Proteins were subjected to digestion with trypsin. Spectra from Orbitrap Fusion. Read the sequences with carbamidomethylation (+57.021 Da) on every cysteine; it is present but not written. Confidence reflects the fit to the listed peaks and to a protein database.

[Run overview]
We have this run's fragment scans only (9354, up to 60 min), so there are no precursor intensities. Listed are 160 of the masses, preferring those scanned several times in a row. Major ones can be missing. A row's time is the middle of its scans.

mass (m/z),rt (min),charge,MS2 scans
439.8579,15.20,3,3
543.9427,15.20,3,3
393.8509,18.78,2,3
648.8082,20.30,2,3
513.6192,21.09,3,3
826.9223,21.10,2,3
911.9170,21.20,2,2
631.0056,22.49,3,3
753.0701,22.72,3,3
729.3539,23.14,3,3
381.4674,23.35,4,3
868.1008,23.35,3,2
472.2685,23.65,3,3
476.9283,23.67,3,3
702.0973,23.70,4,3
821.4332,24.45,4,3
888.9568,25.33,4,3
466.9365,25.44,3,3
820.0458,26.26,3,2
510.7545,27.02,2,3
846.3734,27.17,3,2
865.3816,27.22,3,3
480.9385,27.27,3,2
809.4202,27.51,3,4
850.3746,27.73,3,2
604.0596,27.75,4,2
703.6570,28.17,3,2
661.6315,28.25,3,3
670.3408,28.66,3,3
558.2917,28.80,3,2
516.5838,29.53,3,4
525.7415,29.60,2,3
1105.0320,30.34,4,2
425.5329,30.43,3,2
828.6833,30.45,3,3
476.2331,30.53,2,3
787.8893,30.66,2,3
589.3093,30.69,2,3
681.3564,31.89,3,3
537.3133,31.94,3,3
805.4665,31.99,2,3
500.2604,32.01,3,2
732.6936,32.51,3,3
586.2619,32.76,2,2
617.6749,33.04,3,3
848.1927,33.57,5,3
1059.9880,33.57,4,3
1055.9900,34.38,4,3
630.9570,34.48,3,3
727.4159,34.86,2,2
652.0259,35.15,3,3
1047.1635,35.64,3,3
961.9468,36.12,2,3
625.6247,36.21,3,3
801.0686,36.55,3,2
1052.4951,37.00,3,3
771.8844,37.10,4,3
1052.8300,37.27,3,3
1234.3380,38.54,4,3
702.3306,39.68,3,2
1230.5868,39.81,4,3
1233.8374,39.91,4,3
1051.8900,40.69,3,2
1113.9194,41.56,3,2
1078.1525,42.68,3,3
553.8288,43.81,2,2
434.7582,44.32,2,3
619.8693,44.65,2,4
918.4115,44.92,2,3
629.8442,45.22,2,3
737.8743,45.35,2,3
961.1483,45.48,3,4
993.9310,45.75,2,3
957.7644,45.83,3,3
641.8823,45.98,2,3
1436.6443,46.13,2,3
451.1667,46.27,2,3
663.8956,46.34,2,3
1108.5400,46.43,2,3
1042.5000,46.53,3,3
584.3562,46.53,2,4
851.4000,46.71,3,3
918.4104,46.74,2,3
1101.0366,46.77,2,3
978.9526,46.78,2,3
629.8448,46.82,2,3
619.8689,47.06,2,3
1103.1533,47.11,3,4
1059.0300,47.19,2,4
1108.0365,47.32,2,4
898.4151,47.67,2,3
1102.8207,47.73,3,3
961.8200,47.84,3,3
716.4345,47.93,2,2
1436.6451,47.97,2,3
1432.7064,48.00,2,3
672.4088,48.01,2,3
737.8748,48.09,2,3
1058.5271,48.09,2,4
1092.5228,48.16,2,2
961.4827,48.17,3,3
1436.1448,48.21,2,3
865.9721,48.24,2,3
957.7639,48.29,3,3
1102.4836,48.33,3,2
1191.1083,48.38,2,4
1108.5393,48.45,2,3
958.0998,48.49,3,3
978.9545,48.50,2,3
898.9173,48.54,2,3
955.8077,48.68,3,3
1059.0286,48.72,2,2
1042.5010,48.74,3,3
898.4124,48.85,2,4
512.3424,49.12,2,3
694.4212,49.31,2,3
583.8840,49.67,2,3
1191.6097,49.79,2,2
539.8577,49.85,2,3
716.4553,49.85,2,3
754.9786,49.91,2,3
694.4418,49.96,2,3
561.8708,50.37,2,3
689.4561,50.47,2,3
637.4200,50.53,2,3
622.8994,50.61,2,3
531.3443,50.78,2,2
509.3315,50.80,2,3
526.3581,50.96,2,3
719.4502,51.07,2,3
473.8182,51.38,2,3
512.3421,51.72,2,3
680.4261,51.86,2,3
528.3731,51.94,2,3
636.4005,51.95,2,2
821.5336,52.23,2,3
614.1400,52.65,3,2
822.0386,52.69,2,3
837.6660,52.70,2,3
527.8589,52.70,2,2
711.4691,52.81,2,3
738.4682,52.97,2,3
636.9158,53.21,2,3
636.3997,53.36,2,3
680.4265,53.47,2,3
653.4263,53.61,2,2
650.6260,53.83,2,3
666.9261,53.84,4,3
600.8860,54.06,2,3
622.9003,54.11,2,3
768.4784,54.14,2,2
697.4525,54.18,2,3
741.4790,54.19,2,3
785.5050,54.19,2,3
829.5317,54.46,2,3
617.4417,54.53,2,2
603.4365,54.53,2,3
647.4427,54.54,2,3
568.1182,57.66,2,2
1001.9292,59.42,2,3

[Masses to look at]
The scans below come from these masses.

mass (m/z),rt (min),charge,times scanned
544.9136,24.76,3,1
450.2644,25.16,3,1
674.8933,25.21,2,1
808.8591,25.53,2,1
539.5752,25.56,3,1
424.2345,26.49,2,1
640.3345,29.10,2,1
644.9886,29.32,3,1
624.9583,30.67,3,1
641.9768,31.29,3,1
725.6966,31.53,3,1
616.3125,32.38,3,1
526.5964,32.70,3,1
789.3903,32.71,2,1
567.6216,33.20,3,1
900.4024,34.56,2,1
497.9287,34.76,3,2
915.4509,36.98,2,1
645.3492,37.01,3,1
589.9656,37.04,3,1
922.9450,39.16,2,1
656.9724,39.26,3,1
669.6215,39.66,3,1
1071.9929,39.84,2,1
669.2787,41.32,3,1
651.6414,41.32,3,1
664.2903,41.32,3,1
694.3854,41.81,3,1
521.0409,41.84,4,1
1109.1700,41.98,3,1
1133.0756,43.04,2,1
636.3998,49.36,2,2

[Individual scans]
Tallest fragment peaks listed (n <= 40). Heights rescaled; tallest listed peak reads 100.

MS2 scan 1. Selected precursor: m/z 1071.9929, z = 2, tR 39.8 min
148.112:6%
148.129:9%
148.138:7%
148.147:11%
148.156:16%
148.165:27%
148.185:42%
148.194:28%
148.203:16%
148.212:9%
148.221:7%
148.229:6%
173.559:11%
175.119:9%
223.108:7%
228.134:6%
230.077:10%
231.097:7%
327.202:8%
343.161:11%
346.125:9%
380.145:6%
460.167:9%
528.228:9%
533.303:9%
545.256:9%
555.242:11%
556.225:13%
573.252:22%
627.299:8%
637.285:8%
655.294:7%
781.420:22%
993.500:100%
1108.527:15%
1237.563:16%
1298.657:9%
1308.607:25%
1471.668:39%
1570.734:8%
Putative IDs:
- TEDNLVYAEDPDTFGTLSR [0.99]
Annotated peaks: 175.119 [y1] | 228.134 [internal NL] | 230.077 [internal DN] | 231.097 [b2] | 327.202 [internal NLV] | 343.161 [internal DNL] | 346.125 [b3] | 460.167 [b4] | 533.303 [y5] | 545.256 [a5] | 555.242 [b5-H2O] | 556.225 [b5-NH3] | 573.252 [b5] | 655.294 [b6-NH3] | 781.420 [y7] | 993.500 [y9] | 1108.527 [y10] | 1237.563 [y11] | 1308.607 [y12] | 1471.668 [y13] | 1570.734 [y14]

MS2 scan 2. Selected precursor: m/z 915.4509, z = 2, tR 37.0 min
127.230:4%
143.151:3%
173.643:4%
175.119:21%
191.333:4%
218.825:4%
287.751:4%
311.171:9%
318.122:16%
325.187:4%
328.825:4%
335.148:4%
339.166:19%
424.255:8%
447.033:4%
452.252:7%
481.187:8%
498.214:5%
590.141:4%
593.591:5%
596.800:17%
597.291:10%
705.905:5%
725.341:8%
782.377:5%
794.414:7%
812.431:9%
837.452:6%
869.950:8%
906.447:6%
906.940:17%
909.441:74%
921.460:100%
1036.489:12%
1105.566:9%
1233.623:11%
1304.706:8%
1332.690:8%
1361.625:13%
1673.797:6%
Putative IDs:
- (-17.03)-QNLIGERDPVQVYCR [0.99]
Annotated peaks: 175.119 [y1] | 311.171 [a3] | 318.122 [y2-NH3] | 325.187 [internal PVQ] | 335.148 [y2] | 339.166 [b3] | 424.255 [a4] | 452.252 [b4] | 481.187 [y3-NH3] | 498.214 [y3] | 596.800 [y9(2+)] | 725.341 [y5] | 794.414 [b7] | 906.447 [p-H2O(2+)] | 906.940 [p-NH3(2+)] | 909.441 [b8] | 921.460 [y7] | 1036.489 [y8] | 1105.566 [b10] | 1233.623 [b11] | 1332.690 [b12] | 1361.625 [y11-NH3]

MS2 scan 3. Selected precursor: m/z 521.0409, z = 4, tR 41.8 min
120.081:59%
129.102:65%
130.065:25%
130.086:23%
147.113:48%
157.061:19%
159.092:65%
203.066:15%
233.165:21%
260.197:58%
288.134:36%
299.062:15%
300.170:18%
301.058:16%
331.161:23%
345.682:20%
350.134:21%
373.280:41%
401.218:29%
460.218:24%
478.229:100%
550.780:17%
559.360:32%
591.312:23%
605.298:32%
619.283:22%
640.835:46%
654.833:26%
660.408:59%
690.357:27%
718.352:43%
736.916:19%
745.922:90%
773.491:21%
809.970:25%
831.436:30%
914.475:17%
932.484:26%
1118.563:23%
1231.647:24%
Putative IDs:
- KSDFIPYRDSVLTWLLK [0.99]
Annotated peaks: 120.081 [imm. F] | 129.102 [y1-H2O] | 130.086 [y1-NH3] | 147.113 [y1] | 159.092 [imm. W] | 203.066 [internal SD] | 260.197 [y2] | 288.134 [internal TW] | 300.170 [internal WL] | 331.161 [b3] | 350.134 [internal SDF] | 373.280 [y3] | 401.218 [internal LTW] | 460.218 [b4-H2O] | 478.229 [b4] | 559.360 [y4] | 591.312 [b5] | 605.298 [b10(2+)] | 619.283 [internal PYRDS] | 654.833 [b11(2+)] | 660.408 [y5] | 718.352 [internal PYRDSV] | 736.916 [y12-H2O(2+)] | 745.922 [y12(2+)] | 773.491 [y6]

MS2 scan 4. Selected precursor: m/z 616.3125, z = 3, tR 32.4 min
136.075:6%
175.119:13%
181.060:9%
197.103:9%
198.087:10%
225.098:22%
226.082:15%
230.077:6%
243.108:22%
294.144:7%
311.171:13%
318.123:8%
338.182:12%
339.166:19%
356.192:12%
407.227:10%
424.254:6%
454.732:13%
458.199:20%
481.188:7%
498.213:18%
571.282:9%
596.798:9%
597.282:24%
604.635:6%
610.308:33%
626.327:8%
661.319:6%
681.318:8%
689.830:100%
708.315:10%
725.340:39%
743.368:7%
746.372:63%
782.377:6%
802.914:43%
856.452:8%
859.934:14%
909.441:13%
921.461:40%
Relative to scan 2, the neutral mass is about 17.03 Da heavier. The peaks in common include scan 2's y1, y3, y5, y7 and y9(2+). Moved by the same mass: scan 2's b3 to 356.192.
Putative IDs:
- QNLIGERDPVQVYCR [0.99]
Annotated peaks: 136.075 [imm. Y] | 175.119 [y1] | 225.098 [b2-H2O] | 226.082 [b2-NH3] | 243.108 [b2] | 318.123 [y2-NH3] | 338.182 [b3-H2O] | 339.166 [b3-NH3] | 356.192 [b3] | 424.254 [internal PVQV] | 454.732 [b8-H2O(2+)] | 458.199 [internal GERD] | 481.188 [y3-NH3] | 498.213 [y3] | 596.798 [y9(2+)] | 597.282 [y4] | 610.308 [p-H2O(3+)] | 661.319 [y10(2+)] | 681.318 [y11-NH3(2+)] | 689.830 [y11(2+)] | 708.315 [y5-NH3] | 725.340 [y5] | 746.372 [y12(2+)] | 802.914 [y13(2+)] | 859.934 [y14(2+)] | 909.441 [b8-NH3] | 921.461 [y7]

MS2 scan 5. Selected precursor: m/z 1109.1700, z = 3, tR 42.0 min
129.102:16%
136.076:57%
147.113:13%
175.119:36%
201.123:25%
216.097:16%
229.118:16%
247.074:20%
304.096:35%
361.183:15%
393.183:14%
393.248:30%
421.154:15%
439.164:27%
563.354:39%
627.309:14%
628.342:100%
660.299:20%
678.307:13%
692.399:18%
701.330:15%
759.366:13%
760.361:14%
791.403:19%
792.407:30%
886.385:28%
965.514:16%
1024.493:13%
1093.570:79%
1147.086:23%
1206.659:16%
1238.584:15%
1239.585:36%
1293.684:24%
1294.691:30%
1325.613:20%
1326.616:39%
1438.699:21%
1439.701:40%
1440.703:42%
Putative IDs:
- MDGYGEESYPAKDSQ(+0.98)GSDISIGACLEGIFVK picked at isotope +1 [0.85]
Annotated peaks: 129.102 [y1-H2O] | 136.076 [imm. Y] | 147.113 [y1] | 247.074 [b2] | 304.096 [b3] | 393.248 [y3] | 563.354 [y5] | 692.399 [y6] | 965.514 [y8] | 1093.570 [y10] | 1206.659 [y11] | 1293.684 [y12] | 1294.691 [y12+i]

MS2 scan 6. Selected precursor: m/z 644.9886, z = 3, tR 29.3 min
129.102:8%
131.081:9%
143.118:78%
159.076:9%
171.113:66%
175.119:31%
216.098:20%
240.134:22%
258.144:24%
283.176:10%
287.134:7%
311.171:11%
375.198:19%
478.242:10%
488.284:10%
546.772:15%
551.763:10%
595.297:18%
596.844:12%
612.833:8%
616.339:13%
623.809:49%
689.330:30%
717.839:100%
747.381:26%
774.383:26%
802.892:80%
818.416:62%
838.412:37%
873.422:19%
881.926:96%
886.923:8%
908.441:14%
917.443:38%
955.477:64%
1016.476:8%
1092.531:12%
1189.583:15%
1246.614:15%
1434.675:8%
Putative IDs:
- VASAGLGMGPHHAMQIAER [0.99]
Annotated peaks: 131.081 [internal AS-CO] | 143.118 [a2] | 159.076 [internal AS] | 171.113 [b2] | 175.119 [y1] | 216.098 [internal SAG] | 240.134 [b3-H2O] | 258.144 [b3] | 287.134 [y2-NH3] | 311.171 [b4-H2O] | 375.198 [y3] | 478.242 [y8(2+)] | 488.284 [y4] | 546.772 [y9(2+)] | 595.297 [y10(2+)] | 616.339 [y5] | 623.809 [y11(2+)] | 689.330 [y12(2+)] | 717.839 [y13(2+)] | 747.381 [y6] | 774.383 [y14(2+)] | 802.892 [y15(2+)] | 818.416 [y7] | 838.412 [y16(2+)] | 873.422 [y17-NH3(2+)] | 881.926 [y17(2+)] | 908.441 [y18-H2O(2+)] | 917.443 [y18(2+)] | 955.477 [y8] | 1092.531 [y9] | 1189.583 [y10] | 1246.614 [y11] | 1434.675 [y13]

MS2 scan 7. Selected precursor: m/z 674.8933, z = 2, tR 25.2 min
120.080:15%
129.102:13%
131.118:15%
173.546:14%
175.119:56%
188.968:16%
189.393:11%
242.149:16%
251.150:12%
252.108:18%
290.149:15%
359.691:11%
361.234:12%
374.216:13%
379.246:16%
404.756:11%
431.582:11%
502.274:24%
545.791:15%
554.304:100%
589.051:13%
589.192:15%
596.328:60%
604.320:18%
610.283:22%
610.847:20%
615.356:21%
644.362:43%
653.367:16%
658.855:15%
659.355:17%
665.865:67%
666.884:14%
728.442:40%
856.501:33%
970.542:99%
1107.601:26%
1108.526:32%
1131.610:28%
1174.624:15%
Putative IDs:
- KLHNQLLQAQR [0.99]
Annotated peaks: 175.119 [y1] | 242.149 [internal QL] | 251.150 [internal LH] | 252.108 [internal HN] | 361.234 [b3-H2O] | 374.216 [y3] | 379.246 [b3] | 502.274 [y4] | 545.791 [y9-NH3(2+)] | 554.304 [y9(2+)] | 604.320 [b5-NH3] | 610.847 [y10(2+)] | 615.356 [y5] | 728.442 [y6] | 856.501 [y7] | 970.542 [y8] | 1107.601 [y9]

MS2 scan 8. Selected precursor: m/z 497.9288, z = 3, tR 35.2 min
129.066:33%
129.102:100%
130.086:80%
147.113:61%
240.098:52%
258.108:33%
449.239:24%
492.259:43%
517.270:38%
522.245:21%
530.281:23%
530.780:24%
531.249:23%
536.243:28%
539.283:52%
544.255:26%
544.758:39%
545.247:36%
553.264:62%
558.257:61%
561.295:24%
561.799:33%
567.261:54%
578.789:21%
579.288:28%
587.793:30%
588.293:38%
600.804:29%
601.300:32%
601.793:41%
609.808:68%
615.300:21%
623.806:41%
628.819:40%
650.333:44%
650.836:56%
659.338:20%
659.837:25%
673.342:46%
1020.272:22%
Putative IDs: none found

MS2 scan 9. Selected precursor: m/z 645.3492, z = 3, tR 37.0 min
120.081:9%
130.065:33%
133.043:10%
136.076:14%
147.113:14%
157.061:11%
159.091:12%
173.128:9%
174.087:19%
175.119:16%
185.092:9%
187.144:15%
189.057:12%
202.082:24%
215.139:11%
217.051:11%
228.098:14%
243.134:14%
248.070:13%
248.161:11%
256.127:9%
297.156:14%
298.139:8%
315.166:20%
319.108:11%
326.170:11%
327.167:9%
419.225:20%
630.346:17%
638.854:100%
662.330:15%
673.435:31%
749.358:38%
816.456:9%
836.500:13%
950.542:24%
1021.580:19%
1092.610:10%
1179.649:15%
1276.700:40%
Putative IDs:
- NSLETLPSAANYGSLLKR [0.99]
Annotated peaks: 136.076 [imm. Y] | 174.087 [a2] | 175.119 [y1] | 185.092 [internal PS] | 187.144 [internal TL-CO] | 202.082 [b2] | 215.139 [internal TL] | 243.134 [internal LE] | 256.127 [internal PSA] | 297.156 [b3-H2O] | 298.139 [b3-NH3] | 315.166 [b3] | 327.167 [internal PSAA] | 630.346 [y12-NH3(2+)] | 638.854 [y12(2+)] | 673.435 [y6] | 836.500 [y7] | 950.542 [y8] | 1021.580 [y9] | 1092.610 [y10] | 1179.649 [y11] | 1276.700 [y12]

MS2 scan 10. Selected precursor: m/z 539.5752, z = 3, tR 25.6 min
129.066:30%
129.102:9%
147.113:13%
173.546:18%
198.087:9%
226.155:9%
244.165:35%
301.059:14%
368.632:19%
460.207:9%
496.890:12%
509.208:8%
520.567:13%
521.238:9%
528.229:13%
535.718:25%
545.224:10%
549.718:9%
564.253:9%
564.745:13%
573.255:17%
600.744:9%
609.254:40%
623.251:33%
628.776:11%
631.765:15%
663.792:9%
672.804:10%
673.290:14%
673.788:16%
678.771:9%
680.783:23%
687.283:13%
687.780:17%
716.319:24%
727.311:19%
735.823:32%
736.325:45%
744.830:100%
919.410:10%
Putative IDs: no confident match

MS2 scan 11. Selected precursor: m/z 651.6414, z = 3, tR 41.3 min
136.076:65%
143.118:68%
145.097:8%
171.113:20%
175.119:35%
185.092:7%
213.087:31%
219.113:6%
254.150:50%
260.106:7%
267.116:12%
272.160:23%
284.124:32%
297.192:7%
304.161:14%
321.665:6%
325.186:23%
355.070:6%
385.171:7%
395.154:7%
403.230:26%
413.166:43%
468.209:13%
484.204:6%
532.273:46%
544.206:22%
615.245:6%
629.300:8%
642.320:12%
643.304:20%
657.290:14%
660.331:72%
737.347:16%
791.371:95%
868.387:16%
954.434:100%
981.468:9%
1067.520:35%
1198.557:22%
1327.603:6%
Putative IDs:
- GLTAPDAEMLYMQEVER [0.99]
Annotated peaks: 136.076 [imm. Y] | 143.118 [a2] | 171.113 [b2] | 175.119 [y1] | 185.092 [internal PD-CO] | 213.087 [internal PD] | 254.150 [b3-H2O] | 260.106 [internal MQ] | 272.160 [b3] | 284.124 [internal APD] | 304.161 [y2] | 321.665 [y5-H2O(2+)] | 325.186 [b4-H2O] | 385.171 [internal TAPD] | 403.230 [y3] | 413.166 [internal PDAE] | 532.273 [y4] | 544.206 [internal PDAEM] | 642.320 [y5-H2O] | 643.304 [y5-NH3] | 657.290 [internal PDAEML] | 660.331 [y5] | 737.347 [b8-H2O] | 791.371 [y6] | 868.387 [b9-H2O] | 954.434 [y7] | 981.468 [b10-H2O] | 1067.520 [y8] | 1198.557 [y9] | 1327.603 [y10]

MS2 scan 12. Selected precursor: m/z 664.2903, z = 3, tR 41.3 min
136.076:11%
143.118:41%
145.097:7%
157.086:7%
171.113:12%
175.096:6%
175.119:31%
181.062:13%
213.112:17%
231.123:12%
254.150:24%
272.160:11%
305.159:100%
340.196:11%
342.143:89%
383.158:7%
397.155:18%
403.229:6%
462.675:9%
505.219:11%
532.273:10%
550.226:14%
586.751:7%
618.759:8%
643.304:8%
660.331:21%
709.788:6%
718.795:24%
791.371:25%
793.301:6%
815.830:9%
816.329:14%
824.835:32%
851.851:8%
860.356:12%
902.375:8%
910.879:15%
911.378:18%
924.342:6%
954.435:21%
Against scan 11, the neutral mass is about 37.95 Da heavier. Recurring here: that scan's b2, b3, y1, y3, y4, y5, y6 and y7.
Putative IDs:
- GLTAPDAEMLYMQEVER with a calcium ion in place of two protons (+37.947 Da) (unlocalised) [0.90]
Annotated peaks: 136.076 [imm. Y] | 143.118 [a2] | 171.113 [b2] | 175.119 [y1] | 254.150 [b3-H2O] | 272.160 [b3] | 403.229 [y3] | 532.273 [y4] | 643.304 [y5-NH3] | 660.331 [y5] | 709.788 [y11-H2O(2+)] | 718.795 [y11(2+)] | 791.371 [y6] | 793.301 [b8] | 815.830 [y13-H2O(2+)] | 816.329 [y13-NH3(2+)] | 824.835 [y13(2+)] | 860.356 [y14(2+)] | 910.879 [y15(2+)] | 911.378 [y15(2+)+i] | 924.342 [b9] | 954.435 [y7]

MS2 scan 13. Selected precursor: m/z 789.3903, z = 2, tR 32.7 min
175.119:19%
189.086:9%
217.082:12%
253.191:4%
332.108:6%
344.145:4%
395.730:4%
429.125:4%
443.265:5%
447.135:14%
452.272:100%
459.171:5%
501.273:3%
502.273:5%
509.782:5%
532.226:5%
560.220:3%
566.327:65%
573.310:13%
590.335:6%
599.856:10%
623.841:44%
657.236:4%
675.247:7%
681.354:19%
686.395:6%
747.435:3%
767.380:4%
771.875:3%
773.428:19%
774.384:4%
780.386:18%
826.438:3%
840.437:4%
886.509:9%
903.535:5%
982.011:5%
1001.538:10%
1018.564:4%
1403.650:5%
Putative IDs:
- SEDDLDLSIASTRR [0.75]
- SEDDLDLSLASTRR [0.25]
Annotated peaks, assuming the first: 175.119 [y1] | 189.086 [a2] | 217.082 [b2] | 332.108 [b3] | 344.145 [internal DDL] | 395.730 [y7(2+)] | 429.125 [b4-H2O] | 443.265 [y8-H2O(2+)] | 447.135 [b4] | 452.272 [y8(2+)] | 459.171 [internal DDLD] | 501.273 [y9-NH3(2+)] | 502.273 [y4-NH3] | 509.782 [y9(2+)] | 532.226 [a5] | 560.220 [b5] | 566.327 [y10(2+)] | 573.310 [y5-NH3] | 590.335 [y5] | 623.841 [y11(2+)] | 657.236 [b6-H2O] | 675.247 [b6] | 681.354 [y12(2+)] | 686.395 [y6-NH3] | 773.428 [y7-NH3] | 780.386 [p-H2O(2+)] | 886.509 [y8-NH3] | 903.535 [y8] | 1001.538 [y9-NH3] | 1018.564 [y9]

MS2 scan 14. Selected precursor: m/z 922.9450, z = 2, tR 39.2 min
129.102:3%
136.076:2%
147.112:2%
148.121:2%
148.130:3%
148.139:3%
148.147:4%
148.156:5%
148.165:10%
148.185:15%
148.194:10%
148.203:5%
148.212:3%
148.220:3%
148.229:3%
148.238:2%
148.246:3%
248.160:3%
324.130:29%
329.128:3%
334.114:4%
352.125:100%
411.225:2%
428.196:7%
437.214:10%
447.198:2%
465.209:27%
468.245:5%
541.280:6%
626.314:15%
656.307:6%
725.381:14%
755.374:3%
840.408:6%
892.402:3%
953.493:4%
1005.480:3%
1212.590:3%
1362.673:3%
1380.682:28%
Putative IDs:
- (+42.01)-GDHLPACVIDVGTGYTK [0.99]
Annotated peaks: 129.102 [y1-H2O] | 136.076 [imm. Y] | 147.112 [y1] | 248.160 [y2] | 324.130 [a3] | 329.128 [internal PAC] | 334.114 [b3-H2O] | 352.125 [b3] | 411.225 [y3] | 428.196 [internal PACV] | 437.214 [a4] | 447.198 [b4-H2O] | 465.209 [b4] | 468.245 [y4] | 541.280 [internal PACVI] | 626.314 [y6] | 656.307 [internal PACVID] | 725.381 [y7] | 840.408 [y8] | 892.402 [b8] | 953.493 [y9] | 1005.480 [b9] | 1212.590 [y11] | 1362.673 [y13-H2O] | 1380.682 [y13]

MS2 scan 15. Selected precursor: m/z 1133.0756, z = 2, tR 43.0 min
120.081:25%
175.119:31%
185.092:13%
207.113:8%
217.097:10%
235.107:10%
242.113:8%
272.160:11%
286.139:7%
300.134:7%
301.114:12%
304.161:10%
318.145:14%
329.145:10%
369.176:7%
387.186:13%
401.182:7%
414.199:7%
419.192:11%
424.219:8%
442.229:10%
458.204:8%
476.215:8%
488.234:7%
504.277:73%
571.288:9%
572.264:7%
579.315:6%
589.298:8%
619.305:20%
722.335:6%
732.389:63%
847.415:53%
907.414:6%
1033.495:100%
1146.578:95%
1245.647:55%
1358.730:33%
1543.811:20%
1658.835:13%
Putative IDs:
- FSTTGLDGQLVIWDLDSLER [0.99]
Annotated peaks: 120.081 [imm. F] | 175.119 [y1] | 207.113 [a2] | 217.097 [b2-H2O] | 235.107 [b2] | 272.160 [internal TGL] | 286.139 [internal GLD] | 301.114 [internal DGQ] | 304.161 [y2] | 318.145 [b3-H2O] | 387.186 [internal TGLD] | 414.199 [internal LDGQ] | 419.192 [b4-H2O] | 476.215 [b5-H2O] | 504.277 [y4] | 589.298 [b6-H2O] | 619.305 [y5] | 722.335 [b7] | 732.389 [y6] | 847.415 [y7] | 907.414 [b9] | 1033.495 [y8] | 1146.578 [y9] | 1245.647 [y10] | 1358.730 [y11] | 1543.811 [y13] | 1658.835 [y14]

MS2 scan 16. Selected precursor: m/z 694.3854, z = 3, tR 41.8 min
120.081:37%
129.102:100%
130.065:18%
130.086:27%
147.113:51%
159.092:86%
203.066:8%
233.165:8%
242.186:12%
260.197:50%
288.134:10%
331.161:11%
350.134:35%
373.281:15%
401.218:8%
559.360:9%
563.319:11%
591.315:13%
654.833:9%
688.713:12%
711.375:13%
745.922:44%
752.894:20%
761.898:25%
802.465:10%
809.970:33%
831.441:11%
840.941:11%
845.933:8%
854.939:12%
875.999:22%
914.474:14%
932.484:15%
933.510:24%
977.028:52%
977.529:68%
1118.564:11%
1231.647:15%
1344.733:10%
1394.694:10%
Same neutral mass as scan 3, at another charge and at about the same time. Recurring here: that scan's b3, b5, b11(2+), y1, y2, y3, y4 and y12(2+).
Putative IDs:
- KSDFIPYRDSVLTWLLK [0.99]
Annotated peaks: 120.081 [imm. F] | 129.102 [y1-H2O] | 130.086 [y1-NH3] | 147.113 [y1] | 159.092 [imm. W] | 203.066 [internal SD] | 242.186 [y2-H2O] | 260.197 [y2] | 288.134 [internal TW] | 331.161 [b3] | 350.134 [internal SDF] | 373.281 [y3] | 401.218 [internal LTW] | 559.360 [y4] | 563.319 [a5] | 591.315 [b5] | 654.833 [b11(2+)] | 688.713 [p-NH3(3+)] | 711.375 [b12(2+)] | 745.922 [y12(2+)] | 752.894 [b13-H2O(2+)] | 761.898 [b13(2+)] | 802.465 [y13(2+)] | 845.933 [b14-H2O(2+)] | 854.939 [b14(2+)] | 875.999 [y14(2+)] | 933.510 [y15(2+)] | 977.028 [y16(2+)] | 977.529 [y16(2+)+i]

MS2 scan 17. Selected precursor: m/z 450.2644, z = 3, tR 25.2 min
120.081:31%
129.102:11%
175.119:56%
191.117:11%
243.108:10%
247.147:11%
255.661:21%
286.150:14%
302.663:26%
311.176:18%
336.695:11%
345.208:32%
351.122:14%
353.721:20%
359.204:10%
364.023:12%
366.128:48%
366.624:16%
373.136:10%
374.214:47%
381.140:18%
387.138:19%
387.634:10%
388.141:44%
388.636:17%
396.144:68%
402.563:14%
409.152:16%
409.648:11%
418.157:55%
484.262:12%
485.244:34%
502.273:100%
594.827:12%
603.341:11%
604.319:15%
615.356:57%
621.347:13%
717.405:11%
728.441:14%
Same neutral mass as scan 7, at another charge and at about the same time. Recurring here: scan 7's y1, y3, y4, y5 and y6.
Putative IDs:
- KLHNQLLQAQR [0.99]
Annotated peaks: 175.119 [y1] | 243.108 [internal NQ] | 247.147 [b4(2+)] | 286.150 [y2-NH3] | 302.663 [b5-NH3(2+)] | 311.176 [b5(2+)] | 359.204 [b6-NH3(2+)] | 374.214 [y3] | 484.262 [y4-H2O] | 485.244 [y4-NH3] | 502.273 [y4] | 603.341 [b5-H2O] | 604.319 [b5-NH3] | 615.356 [y5] | 621.347 [b5] | 717.405 [b6-NH3] | 728.441 [y6]

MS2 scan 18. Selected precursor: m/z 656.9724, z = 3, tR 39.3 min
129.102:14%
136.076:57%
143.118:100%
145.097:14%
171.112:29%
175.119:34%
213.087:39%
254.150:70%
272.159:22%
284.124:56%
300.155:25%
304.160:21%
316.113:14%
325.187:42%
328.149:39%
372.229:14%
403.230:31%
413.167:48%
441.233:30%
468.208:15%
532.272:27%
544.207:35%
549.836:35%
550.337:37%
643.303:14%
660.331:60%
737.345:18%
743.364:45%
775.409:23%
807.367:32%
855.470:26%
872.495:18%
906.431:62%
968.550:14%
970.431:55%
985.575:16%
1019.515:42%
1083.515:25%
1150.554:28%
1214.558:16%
Compared with scan 11, this peptide measures about 15.99 Da heavier. The peaks in common include that scan's b2, b3, y1, y2, y3, y4 and y5. Moved by the same mass: scan 11's y6 to 807.367, y7 to 970.431, y8 to 1083.515, y9 to 1214.558.
Putative IDs:
- GLTAPDAEMLYM(+15.99)QEVER [0.99]
Annotated peaks: 136.076 [imm. Y] | 143.118 [a2] | 171.112 [b2] | 175.119 [y1] | 213.087 [internal PD] | 254.150 [b3-H2O] | 272.159 [b3] | 284.124 [internal APD] | 304.160 [y2] | 316.113 [internal DAE] | 325.187 [b4-H2O] | 403.230 [y3] | 413.167 [internal PDAE] | 532.272 [y4] | 544.207 [internal PDAEM] | 643.303 [y5-NH3] | 660.331 [y5] | 737.345 [b8-H2O] | 743.364 [y6-CH4SO] | 807.367 [y6] | 906.431 [y7-CH4SO] | 970.431 [y7] | 1019.515 [y8-CH4SO] | 1083.515 [y8] | 1150.554 [y9-CH4SO] | 1214.558 [y9]

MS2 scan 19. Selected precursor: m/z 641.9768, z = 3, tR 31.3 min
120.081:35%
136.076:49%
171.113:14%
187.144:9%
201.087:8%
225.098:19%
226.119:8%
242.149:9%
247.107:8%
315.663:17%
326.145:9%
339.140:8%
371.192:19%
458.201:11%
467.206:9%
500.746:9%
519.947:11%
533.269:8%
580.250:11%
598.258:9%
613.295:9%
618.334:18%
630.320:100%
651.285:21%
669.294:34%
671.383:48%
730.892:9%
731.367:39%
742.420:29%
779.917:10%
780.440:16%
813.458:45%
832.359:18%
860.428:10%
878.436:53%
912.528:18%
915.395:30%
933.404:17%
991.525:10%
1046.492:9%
Putative IDs:
- SHNTGTAYTLFTPNNSAK [0.99]
Annotated peaks: 120.081 [imm. F] | 136.076 [imm. Y] | 225.098 [b2] | 315.663 [y6(2+)] | 326.145 [b7-H2O(2+)] | 339.140 [b3] | 458.201 [b9-H2O(2+)] | 467.206 [b9(2+)] | 533.269 [y5] | 580.250 [b6-H2O] | 598.258 [b6] | 613.295 [y6-NH3] | 630.320 [y6] | 651.285 [b7-H2O] | 669.294 [b7] | 731.367 [y7] | 832.359 [b8] | 860.428 [y8-H2O] | 878.436 [y8] | 915.395 [b9-H2O] | 933.404 [b9] | 991.525 [y9] | 1046.492 [b10]

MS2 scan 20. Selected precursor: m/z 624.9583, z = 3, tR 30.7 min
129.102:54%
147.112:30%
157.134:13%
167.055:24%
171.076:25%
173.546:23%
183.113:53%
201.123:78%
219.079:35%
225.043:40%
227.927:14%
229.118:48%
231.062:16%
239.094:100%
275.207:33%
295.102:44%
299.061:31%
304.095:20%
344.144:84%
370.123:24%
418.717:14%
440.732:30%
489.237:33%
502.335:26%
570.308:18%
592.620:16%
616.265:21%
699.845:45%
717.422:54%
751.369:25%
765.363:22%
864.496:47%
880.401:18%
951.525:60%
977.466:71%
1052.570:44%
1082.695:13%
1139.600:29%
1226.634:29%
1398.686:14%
Putative IDs:
- LDDMGDSSTSFSQNLKK [0.99]
Annotated peaks: 129.102 [y1-H2O] | 147.112 [y1] | 201.123 [a2] | 229.118 [b2] | 231.062 [internal DD] | 275.207 [y2] | 304.095 [internal DMG] | 344.144 [b3] | 502.335 [y4] | 570.308 [y10(2+)] | 699.845 [y13(2+)] | 717.422 [y6] | 765.363 [y14(2+)] | 864.496 [y7] | 880.401 [y16(2+)] | 951.525 [y8] | 1052.570 [y9] | 1139.600 [y10] | 1226.634 [y11] | 1398.686 [y13]

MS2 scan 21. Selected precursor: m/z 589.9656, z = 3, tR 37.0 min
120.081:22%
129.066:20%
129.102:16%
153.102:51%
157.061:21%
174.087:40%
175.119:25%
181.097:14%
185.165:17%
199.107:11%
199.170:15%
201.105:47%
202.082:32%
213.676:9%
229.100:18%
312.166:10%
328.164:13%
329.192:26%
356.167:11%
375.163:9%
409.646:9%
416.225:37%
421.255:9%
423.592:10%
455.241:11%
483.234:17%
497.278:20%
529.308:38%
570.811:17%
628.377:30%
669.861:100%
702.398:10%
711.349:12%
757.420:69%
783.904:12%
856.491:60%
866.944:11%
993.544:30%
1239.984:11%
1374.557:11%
Putative IDs:
- NSPMPTFHVEVLSPGR [0.99]
Annotated peaks: 120.081 [imm. F] | 174.087 [a2] | 175.119 [y1] | 181.097 [internal PT-H2O] | 199.107 [internal PT] | 201.105 [internal PM-CO] | 202.082 [b2] | 229.100 [internal PM] | 312.166 [y3-NH3] | 329.192 [y3] | 416.225 [y4] | 483.234 [internal PTFH] | 497.278 [y9(2+)] | 529.308 [y5] | 570.811 [y10(2+)] | 628.377 [y6] | 669.861 [y12(2+)] | 711.349 [b13-H2O(2+)] | 757.420 [y7] | 783.904 [y14(2+)] | 856.491 [y8] | 993.544 [y9]

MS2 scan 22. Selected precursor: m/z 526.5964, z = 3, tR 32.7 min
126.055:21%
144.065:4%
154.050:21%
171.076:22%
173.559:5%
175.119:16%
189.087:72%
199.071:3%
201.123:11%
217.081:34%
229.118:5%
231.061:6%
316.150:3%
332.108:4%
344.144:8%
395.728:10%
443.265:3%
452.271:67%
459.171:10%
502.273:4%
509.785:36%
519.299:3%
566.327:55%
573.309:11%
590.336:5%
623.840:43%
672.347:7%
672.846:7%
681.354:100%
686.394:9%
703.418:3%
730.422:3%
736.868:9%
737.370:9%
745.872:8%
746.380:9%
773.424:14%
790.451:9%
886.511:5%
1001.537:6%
Putative IDs:
- SEDDLDLSIASTRR [0.75]
- SEDDLDLSLASTRR [0.25]
Annotated peaks, assuming the first: 175.119 [y1] | 189.087 [a2] | 199.071 [b2-H2O] | 201.123 [internal LS] | 217.081 [b2] | 229.118 [internal DL] | 231.061 [internal DD] | 316.150 [internal DLS] | 332.108 [b3] | 344.144 [internal DDL] | 395.728 [y7(2+)] | 443.265 [y8-H2O(2+)] | 452.271 [y8(2+)] | 459.171 [internal DDLD] | 502.273 [y4-NH3] | 509.785 [y9(2+)] | 519.299 [y4] | 566.327 [y10(2+)] | 573.309 [y5-NH3] | 590.336 [y5] | 623.840 [y11(2+)] | 672.347 [y12-H2O(2+)] | 672.846 [y12-NH3(2+)] | 681.354 [y12(2+)] | 686.394 [y6-NH3] | 703.418 [y6] | 736.868 [y13-H2O(2+)] | 737.370 [y13-H2O(2+)+i] | 745.872 [y13(2+)] | 746.380 [y13(2+)+i] | 773.424 [y7-NH3] | 790.451 [y7] | 886.511 [y8-NH3] | 1001.537 [y9-NH3]

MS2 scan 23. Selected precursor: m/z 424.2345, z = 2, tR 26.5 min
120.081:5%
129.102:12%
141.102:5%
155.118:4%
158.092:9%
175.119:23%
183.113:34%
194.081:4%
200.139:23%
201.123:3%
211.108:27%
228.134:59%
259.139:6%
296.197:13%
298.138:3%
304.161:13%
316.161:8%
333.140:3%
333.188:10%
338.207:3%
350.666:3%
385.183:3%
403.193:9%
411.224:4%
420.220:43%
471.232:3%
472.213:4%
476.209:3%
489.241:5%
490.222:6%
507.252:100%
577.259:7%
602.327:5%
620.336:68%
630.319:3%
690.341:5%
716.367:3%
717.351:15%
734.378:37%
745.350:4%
Putative IDs:
- LNISSGTR [0.99]
Annotated peaks: 158.092 [y1-NH3] | 175.119 [y1] | 183.113 [internal IS-H2O] | 200.139 [a2] | 201.123 [internal IS] | 211.108 [b2-NH3] | 228.134 [b2] | 259.139 [y2-NH3] | 316.161 [y3-NH3] | 333.140 [internal SSGT] | 333.188 [y3] | 403.193 [y4-NH3] | 411.224 [b4-NH3] | 420.220 [y4] | 489.241 [y5-H2O] | 490.222 [y5-NH3] | 507.252 [y5] | 602.327 [y6-H2O] | 620.336 [y6] | 716.367 [y7-H2O] | 717.351 [y7-NH3] | 734.378 [y7]

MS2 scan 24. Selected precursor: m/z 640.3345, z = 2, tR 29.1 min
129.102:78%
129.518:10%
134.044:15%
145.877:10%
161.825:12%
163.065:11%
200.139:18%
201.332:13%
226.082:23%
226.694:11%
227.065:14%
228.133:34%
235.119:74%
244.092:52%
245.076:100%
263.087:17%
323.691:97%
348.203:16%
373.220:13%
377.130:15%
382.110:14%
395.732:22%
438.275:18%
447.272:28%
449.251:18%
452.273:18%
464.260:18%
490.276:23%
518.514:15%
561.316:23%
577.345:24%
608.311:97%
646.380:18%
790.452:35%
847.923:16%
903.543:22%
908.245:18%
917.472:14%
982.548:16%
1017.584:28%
Putative IDs:
- KTPHLVNLNED [0.99]
Annotated peaks: 134.044 [y1] | 245.076 [y2-H2O] | 263.087 [y2] | 348.203 [internal PHL] | 377.130 [y3] | 395.732 [b7(2+)] | 447.272 [internal PHLV] | 449.251 [internal TPHL] | 452.273 [b8(2+)] | 464.260 [b4] | 561.316 [internal PHLVN] | 577.345 [b5] | 790.452 [b7] | 903.543 [b8] | 1017.584 [b9]

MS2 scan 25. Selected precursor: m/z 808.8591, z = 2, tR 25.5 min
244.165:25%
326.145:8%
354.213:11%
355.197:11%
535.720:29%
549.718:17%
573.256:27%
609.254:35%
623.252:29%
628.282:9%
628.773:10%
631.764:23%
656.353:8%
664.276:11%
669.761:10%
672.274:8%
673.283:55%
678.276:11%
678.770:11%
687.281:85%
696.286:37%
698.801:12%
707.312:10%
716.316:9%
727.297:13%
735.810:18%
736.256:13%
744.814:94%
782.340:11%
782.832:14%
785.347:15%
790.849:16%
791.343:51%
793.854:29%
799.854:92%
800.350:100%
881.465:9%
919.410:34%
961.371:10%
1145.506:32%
Putative IDs:
- GAGSAQPEPQHFQPK and a calcium ion in place of two protons (+37.947 Da), position not fixed by the fragments [0.90]
Annotated peaks: 244.165 [y2] | 326.145 [b5-H2O] | 354.213 [y3-H2O] | 355.197 [y3-NH3] | 549.718 [b11(2+)] | 573.256 [y9(2+)] | 623.252 [b12(2+)] | 628.282 [y10-H2O(2+)] | 628.773 [y10-NH3(2+)] | 656.353 [y5] | 678.276 [b13-H2O(2+)] | 678.770 [b13-NH3(2+)] | 687.281 [b13(2+)] | 707.312 [y12-H2O(2+)] | 716.316 [y12(2+)] | 727.297 [b14-NH3(2+)] | 735.810 [b14(2+)] | 736.256 [b8] | 799.854 [p-H2O(2+)] | 800.350 [p-NH3(2+)] | 881.465 [y7] | 961.371 [b10] | 1145.506 [y9]

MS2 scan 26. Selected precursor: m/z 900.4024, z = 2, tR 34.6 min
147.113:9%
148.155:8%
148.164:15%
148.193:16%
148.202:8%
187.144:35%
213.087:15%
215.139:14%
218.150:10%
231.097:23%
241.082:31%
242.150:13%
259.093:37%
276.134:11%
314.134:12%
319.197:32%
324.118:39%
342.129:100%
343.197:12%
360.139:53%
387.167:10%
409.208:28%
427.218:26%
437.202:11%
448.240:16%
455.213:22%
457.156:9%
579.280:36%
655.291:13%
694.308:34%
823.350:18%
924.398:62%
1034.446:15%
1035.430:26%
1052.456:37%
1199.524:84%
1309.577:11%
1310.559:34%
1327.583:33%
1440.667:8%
Putative IDs:
- EETIQFQTEDMETAK [0.99]
Annotated peaks: 147.113 [y1] | 187.144 [internal TI-CO] | 215.139 [internal TI] | 218.150 [y2] | 231.097 [a2] | 241.082 [b2-H2O] | 242.150 [internal IQ] | 259.093 [b2] | 276.134 [internal QF] | 319.197 [y3] | 342.129 [b3-H2O] | 343.197 [internal TIQ] | 360.139 [b3] | 448.240 [y4] | 455.213 [b4-H2O] | 579.280 [y5] | 655.291 [y11-H2O(2+)] | 694.308 [y6] | 823.350 [y7] | 924.398 [y8] | 1034.446 [y9-H2O] | 1035.430 [y9-NH3] | 1052.456 [y9] | 1199.524 [y10] | 1309.577 [y11-H2O] | 1310.559 [y11-NH3] | 1327.583 [y11] | 1440.667 [y12]

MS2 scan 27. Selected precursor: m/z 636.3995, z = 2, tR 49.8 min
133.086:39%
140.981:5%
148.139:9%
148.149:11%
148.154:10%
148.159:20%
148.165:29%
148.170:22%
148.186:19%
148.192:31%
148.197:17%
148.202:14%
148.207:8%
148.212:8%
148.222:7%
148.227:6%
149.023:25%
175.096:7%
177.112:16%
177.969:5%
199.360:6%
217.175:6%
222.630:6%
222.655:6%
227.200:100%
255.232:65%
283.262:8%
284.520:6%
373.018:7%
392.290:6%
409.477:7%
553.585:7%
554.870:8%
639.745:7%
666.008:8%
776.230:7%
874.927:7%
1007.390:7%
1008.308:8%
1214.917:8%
Putative IDs: none found

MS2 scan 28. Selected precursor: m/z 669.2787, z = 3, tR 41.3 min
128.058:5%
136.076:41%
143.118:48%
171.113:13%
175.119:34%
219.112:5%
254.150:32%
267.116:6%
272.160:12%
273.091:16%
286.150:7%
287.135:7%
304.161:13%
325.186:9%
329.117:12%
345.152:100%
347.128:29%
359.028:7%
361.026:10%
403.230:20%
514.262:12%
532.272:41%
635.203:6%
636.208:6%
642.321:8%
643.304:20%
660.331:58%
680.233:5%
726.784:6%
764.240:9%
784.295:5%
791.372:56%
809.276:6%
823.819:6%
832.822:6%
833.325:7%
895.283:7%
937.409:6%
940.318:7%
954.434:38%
Relative to scan 11, the neutral mass is about 52.91 Da heavier. The peaks in common include scan 11's b3, y1, y2, y3, y4, y5, y6 and y7.
Putative IDs:
- GLTAPDAEMLYMQEVER with an iron(III) ion in place of three protons (+52.911 Da); the site is not settled [0.90]
Annotated peaks: 136.076 [imm. Y] | 143.118 [a2] | 171.113 [b2] | 175.119 [y1] | 254.150 [b3-H2O] | 272.160 [b3] | 286.150 [y2-H2O] | 287.135 [y2-NH3] | 304.161 [y2] | 325.186 [b4-H2O] | 403.230 [y3] | 514.262 [y4-H2O] | 532.272 [y4] | 642.321 [y5-H2O] | 643.304 [y5-NH3] | 660.331 [y5] | 791.372 [y6] | 937.409 [y7-NH3] | 954.434 [y7]

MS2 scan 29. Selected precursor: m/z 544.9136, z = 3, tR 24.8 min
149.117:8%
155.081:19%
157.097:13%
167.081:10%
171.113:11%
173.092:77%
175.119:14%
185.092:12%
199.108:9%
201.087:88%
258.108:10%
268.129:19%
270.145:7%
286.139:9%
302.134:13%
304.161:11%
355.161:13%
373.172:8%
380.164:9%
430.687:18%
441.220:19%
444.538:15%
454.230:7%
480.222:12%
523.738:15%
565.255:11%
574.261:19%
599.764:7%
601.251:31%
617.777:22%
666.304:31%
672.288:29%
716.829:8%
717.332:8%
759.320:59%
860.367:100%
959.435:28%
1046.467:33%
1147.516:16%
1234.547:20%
Putative IDs:
- AETPSTSVTSACHER [0.99]
Annotated peaks: 157.097 [internal PS-CO] | 167.081 [internal PS-H2O] | 171.113 [internal TP-CO] | 173.092 [a2] | 175.119 [y1] | 185.092 [internal PS] | 199.108 [internal TP] | 201.087 [b2] | 268.129 [internal TPS-H2O] | 286.139 [internal TPS] | 302.134 [b3] | 304.161 [y2] | 373.172 [internal PSTS] | 380.164 [y6(2+)] | 430.687 [y7(2+)] | 441.220 [y3] | 444.538 [y12(3+)] | 480.222 [y8(2+)] | 523.738 [y9(2+)] | 565.255 [y10-H2O(2+)] | 574.261 [y10(2+)] | 601.251 [y4] | 617.777 [y11(2+)] | 666.304 [y12(2+)] | 672.288 [y5] | 716.829 [y13(2+)] | 717.332 [y13(2+)+i] | 759.320 [y6] | 860.367 [y7] | 959.435 [y8] | 1046.467 [y9] | 1147.516 [y10] | 1234.547 [y11]

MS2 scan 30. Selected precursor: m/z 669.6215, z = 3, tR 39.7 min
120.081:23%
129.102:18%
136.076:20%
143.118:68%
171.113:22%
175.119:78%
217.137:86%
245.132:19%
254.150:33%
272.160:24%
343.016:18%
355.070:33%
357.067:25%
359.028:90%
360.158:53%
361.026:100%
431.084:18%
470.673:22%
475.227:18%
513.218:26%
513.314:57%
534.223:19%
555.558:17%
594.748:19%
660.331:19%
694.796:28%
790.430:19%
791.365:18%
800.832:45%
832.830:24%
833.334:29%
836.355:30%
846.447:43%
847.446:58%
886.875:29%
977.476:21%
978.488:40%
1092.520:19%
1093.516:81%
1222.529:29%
Putative IDs:
- GLTAPDAEM(+15.99)LYMQEVER with a calcium ion in place of two protons (+37.947 Da); the site is not settled [0.40]
Annotated peaks: 136.076 [imm. Y] | 143.118 [a2] | 171.113 [b2] | 175.119 [y1] | 254.150 [b3-H2O] | 272.160 [b3] | 660.331 [y5] | 791.365 [y6] | 800.832 [y13-CH4SO(2+)] | 832.830 [y13(2+)] | 833.334 [y13(2+)+i]

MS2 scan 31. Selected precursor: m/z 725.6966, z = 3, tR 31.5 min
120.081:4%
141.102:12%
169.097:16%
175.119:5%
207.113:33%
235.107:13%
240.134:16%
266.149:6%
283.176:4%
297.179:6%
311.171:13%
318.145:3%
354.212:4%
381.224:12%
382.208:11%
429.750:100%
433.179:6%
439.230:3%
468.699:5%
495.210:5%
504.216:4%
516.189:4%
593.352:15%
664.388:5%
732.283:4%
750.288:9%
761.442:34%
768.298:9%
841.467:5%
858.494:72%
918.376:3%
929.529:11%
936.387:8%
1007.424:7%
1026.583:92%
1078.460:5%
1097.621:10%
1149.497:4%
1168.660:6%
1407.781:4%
Putative IDs:
- SFTSGCGAPAAAAPAPAPPHLAR [0.65]
- SFTSGCGAPAAAAPAAPPPHLAR [0.10]
Annotated peaks, assuming the first: 120.081 [imm. F] | 141.102 [internal AP-CO] | 169.097 [internal AP] | 175.119 [y1] | 207.113 [a2] | 235.107 [b2] | 240.134 [internal APA] | 266.149 [internal PAP] | 297.179 [y5(2+)] | 311.171 [internal APAA] | 318.145 [b3-H2O] | 381.224 [y7(2+)] | 382.208 [internal PAAAA] | 429.750 [y8(2+)] | 593.352 [y5] | 750.288 [b8-H2O] | 761.442 [y7] | 768.298 [b8] | 841.467 [y8-NH3] | 858.494 [y8] | 918.376 [b10-H2O] | 929.529 [y9] | 936.387 [b10] | 1007.424 [b11] | 1026.583 [y10] | 1078.460 [b12] | 1097.621 [y11] | 1149.497 [b13] | 1168.660 [y12] | 1407.781 [y15]

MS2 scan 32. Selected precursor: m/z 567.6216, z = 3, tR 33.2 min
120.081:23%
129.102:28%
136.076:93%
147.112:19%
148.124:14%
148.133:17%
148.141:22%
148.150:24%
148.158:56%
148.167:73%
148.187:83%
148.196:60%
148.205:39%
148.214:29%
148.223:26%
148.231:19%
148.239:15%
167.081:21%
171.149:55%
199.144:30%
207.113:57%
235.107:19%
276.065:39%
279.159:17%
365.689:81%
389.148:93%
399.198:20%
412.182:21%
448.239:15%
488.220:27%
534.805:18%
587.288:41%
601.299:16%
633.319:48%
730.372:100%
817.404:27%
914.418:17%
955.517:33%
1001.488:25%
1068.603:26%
Putative IDs:
- VVICDLPSSPGQETAK [0.99]
Annotated peaks: 129.102 [y1-H2O] | 147.112 [y1] | 171.149 [a2] | 199.144 [b2] | 365.689 [y7(2+)] | 389.148 [internal ICD] | 412.182 [internal PGQE] | 448.239 [y4] | 488.220 [internal VICD] | 587.288 [b5] | 633.319 [y6] | 730.372 [y7] | 817.404 [y8] | 1001.488 [y10]

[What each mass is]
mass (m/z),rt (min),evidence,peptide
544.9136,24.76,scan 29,AETPSTSVTSACHER
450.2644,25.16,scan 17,KLHNQLLQAQR
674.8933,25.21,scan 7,KLHNQLLQAQR
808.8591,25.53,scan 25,GAGSAQPEPQHFQPK with a calcium ion in place of two protons (+37.947 Da); the site is not settled
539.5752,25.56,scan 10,no label
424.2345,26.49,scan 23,LNISSGTR
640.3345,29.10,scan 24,KTPHLVNLNED
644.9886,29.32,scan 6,VASAGLGMGPHHAMQIAER
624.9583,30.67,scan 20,LDDMGDSSTSFSQNLKK
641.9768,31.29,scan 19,SHNTGTAYTLFTPNNSAK
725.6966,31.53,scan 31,SFTSGCGAPAAAAPAPAPPHLAR (uncertain)
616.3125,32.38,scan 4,QNLIGERDPVQVYCR
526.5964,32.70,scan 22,SEDDLDLSIASTRR (I or L uncertain)
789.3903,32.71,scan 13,SEDDLDLSIASTRR (I or L uncertain)
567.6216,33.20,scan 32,VVICDLPSSPGQETAK
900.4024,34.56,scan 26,EETIQFQTEDMETAK
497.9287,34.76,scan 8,no label
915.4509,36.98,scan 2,(-17.03)-QNLIGERDPVQVYCR
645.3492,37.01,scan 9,NSLETLPSAANYGSLLKR
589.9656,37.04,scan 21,NSPMPTFHVEVLSPGR
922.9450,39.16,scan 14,(+42.01)-GDHLPACVIDVGTGYTK
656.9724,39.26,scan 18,GLTAPDAEMLYM(+15.99)QEVER
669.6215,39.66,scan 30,GLTAPDAEM(+15.99)LYMQEVER with a calcium ion in place of two protons (+37.947 Da); the site is not settled (only a guess)
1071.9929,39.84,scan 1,TEDNLVYAEDPDTFGTLSR
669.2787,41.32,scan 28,GLTAPDAEMLYMQEVER with an iron(III) ion in place of three protons (+52.911 Da) (unlocalised)
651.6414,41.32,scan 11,GLTAPDAEMLYMQEVER
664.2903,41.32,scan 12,"GLTAPDAEMLYMQEVER and a calcium ion in place of two protons (+37.947 Da), position not fixed by the fragments"
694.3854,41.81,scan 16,KSDFIPYRDSVLTWLLK
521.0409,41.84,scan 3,KSDFIPYRDSVLTWLLK
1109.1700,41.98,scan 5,MDGYGEESYPAKDSQ(+0.98)GSDISIGACLEGIFVK picked at isotope +1
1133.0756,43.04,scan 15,FSTTGLDGQLVIWDLDSLER
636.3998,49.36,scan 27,no label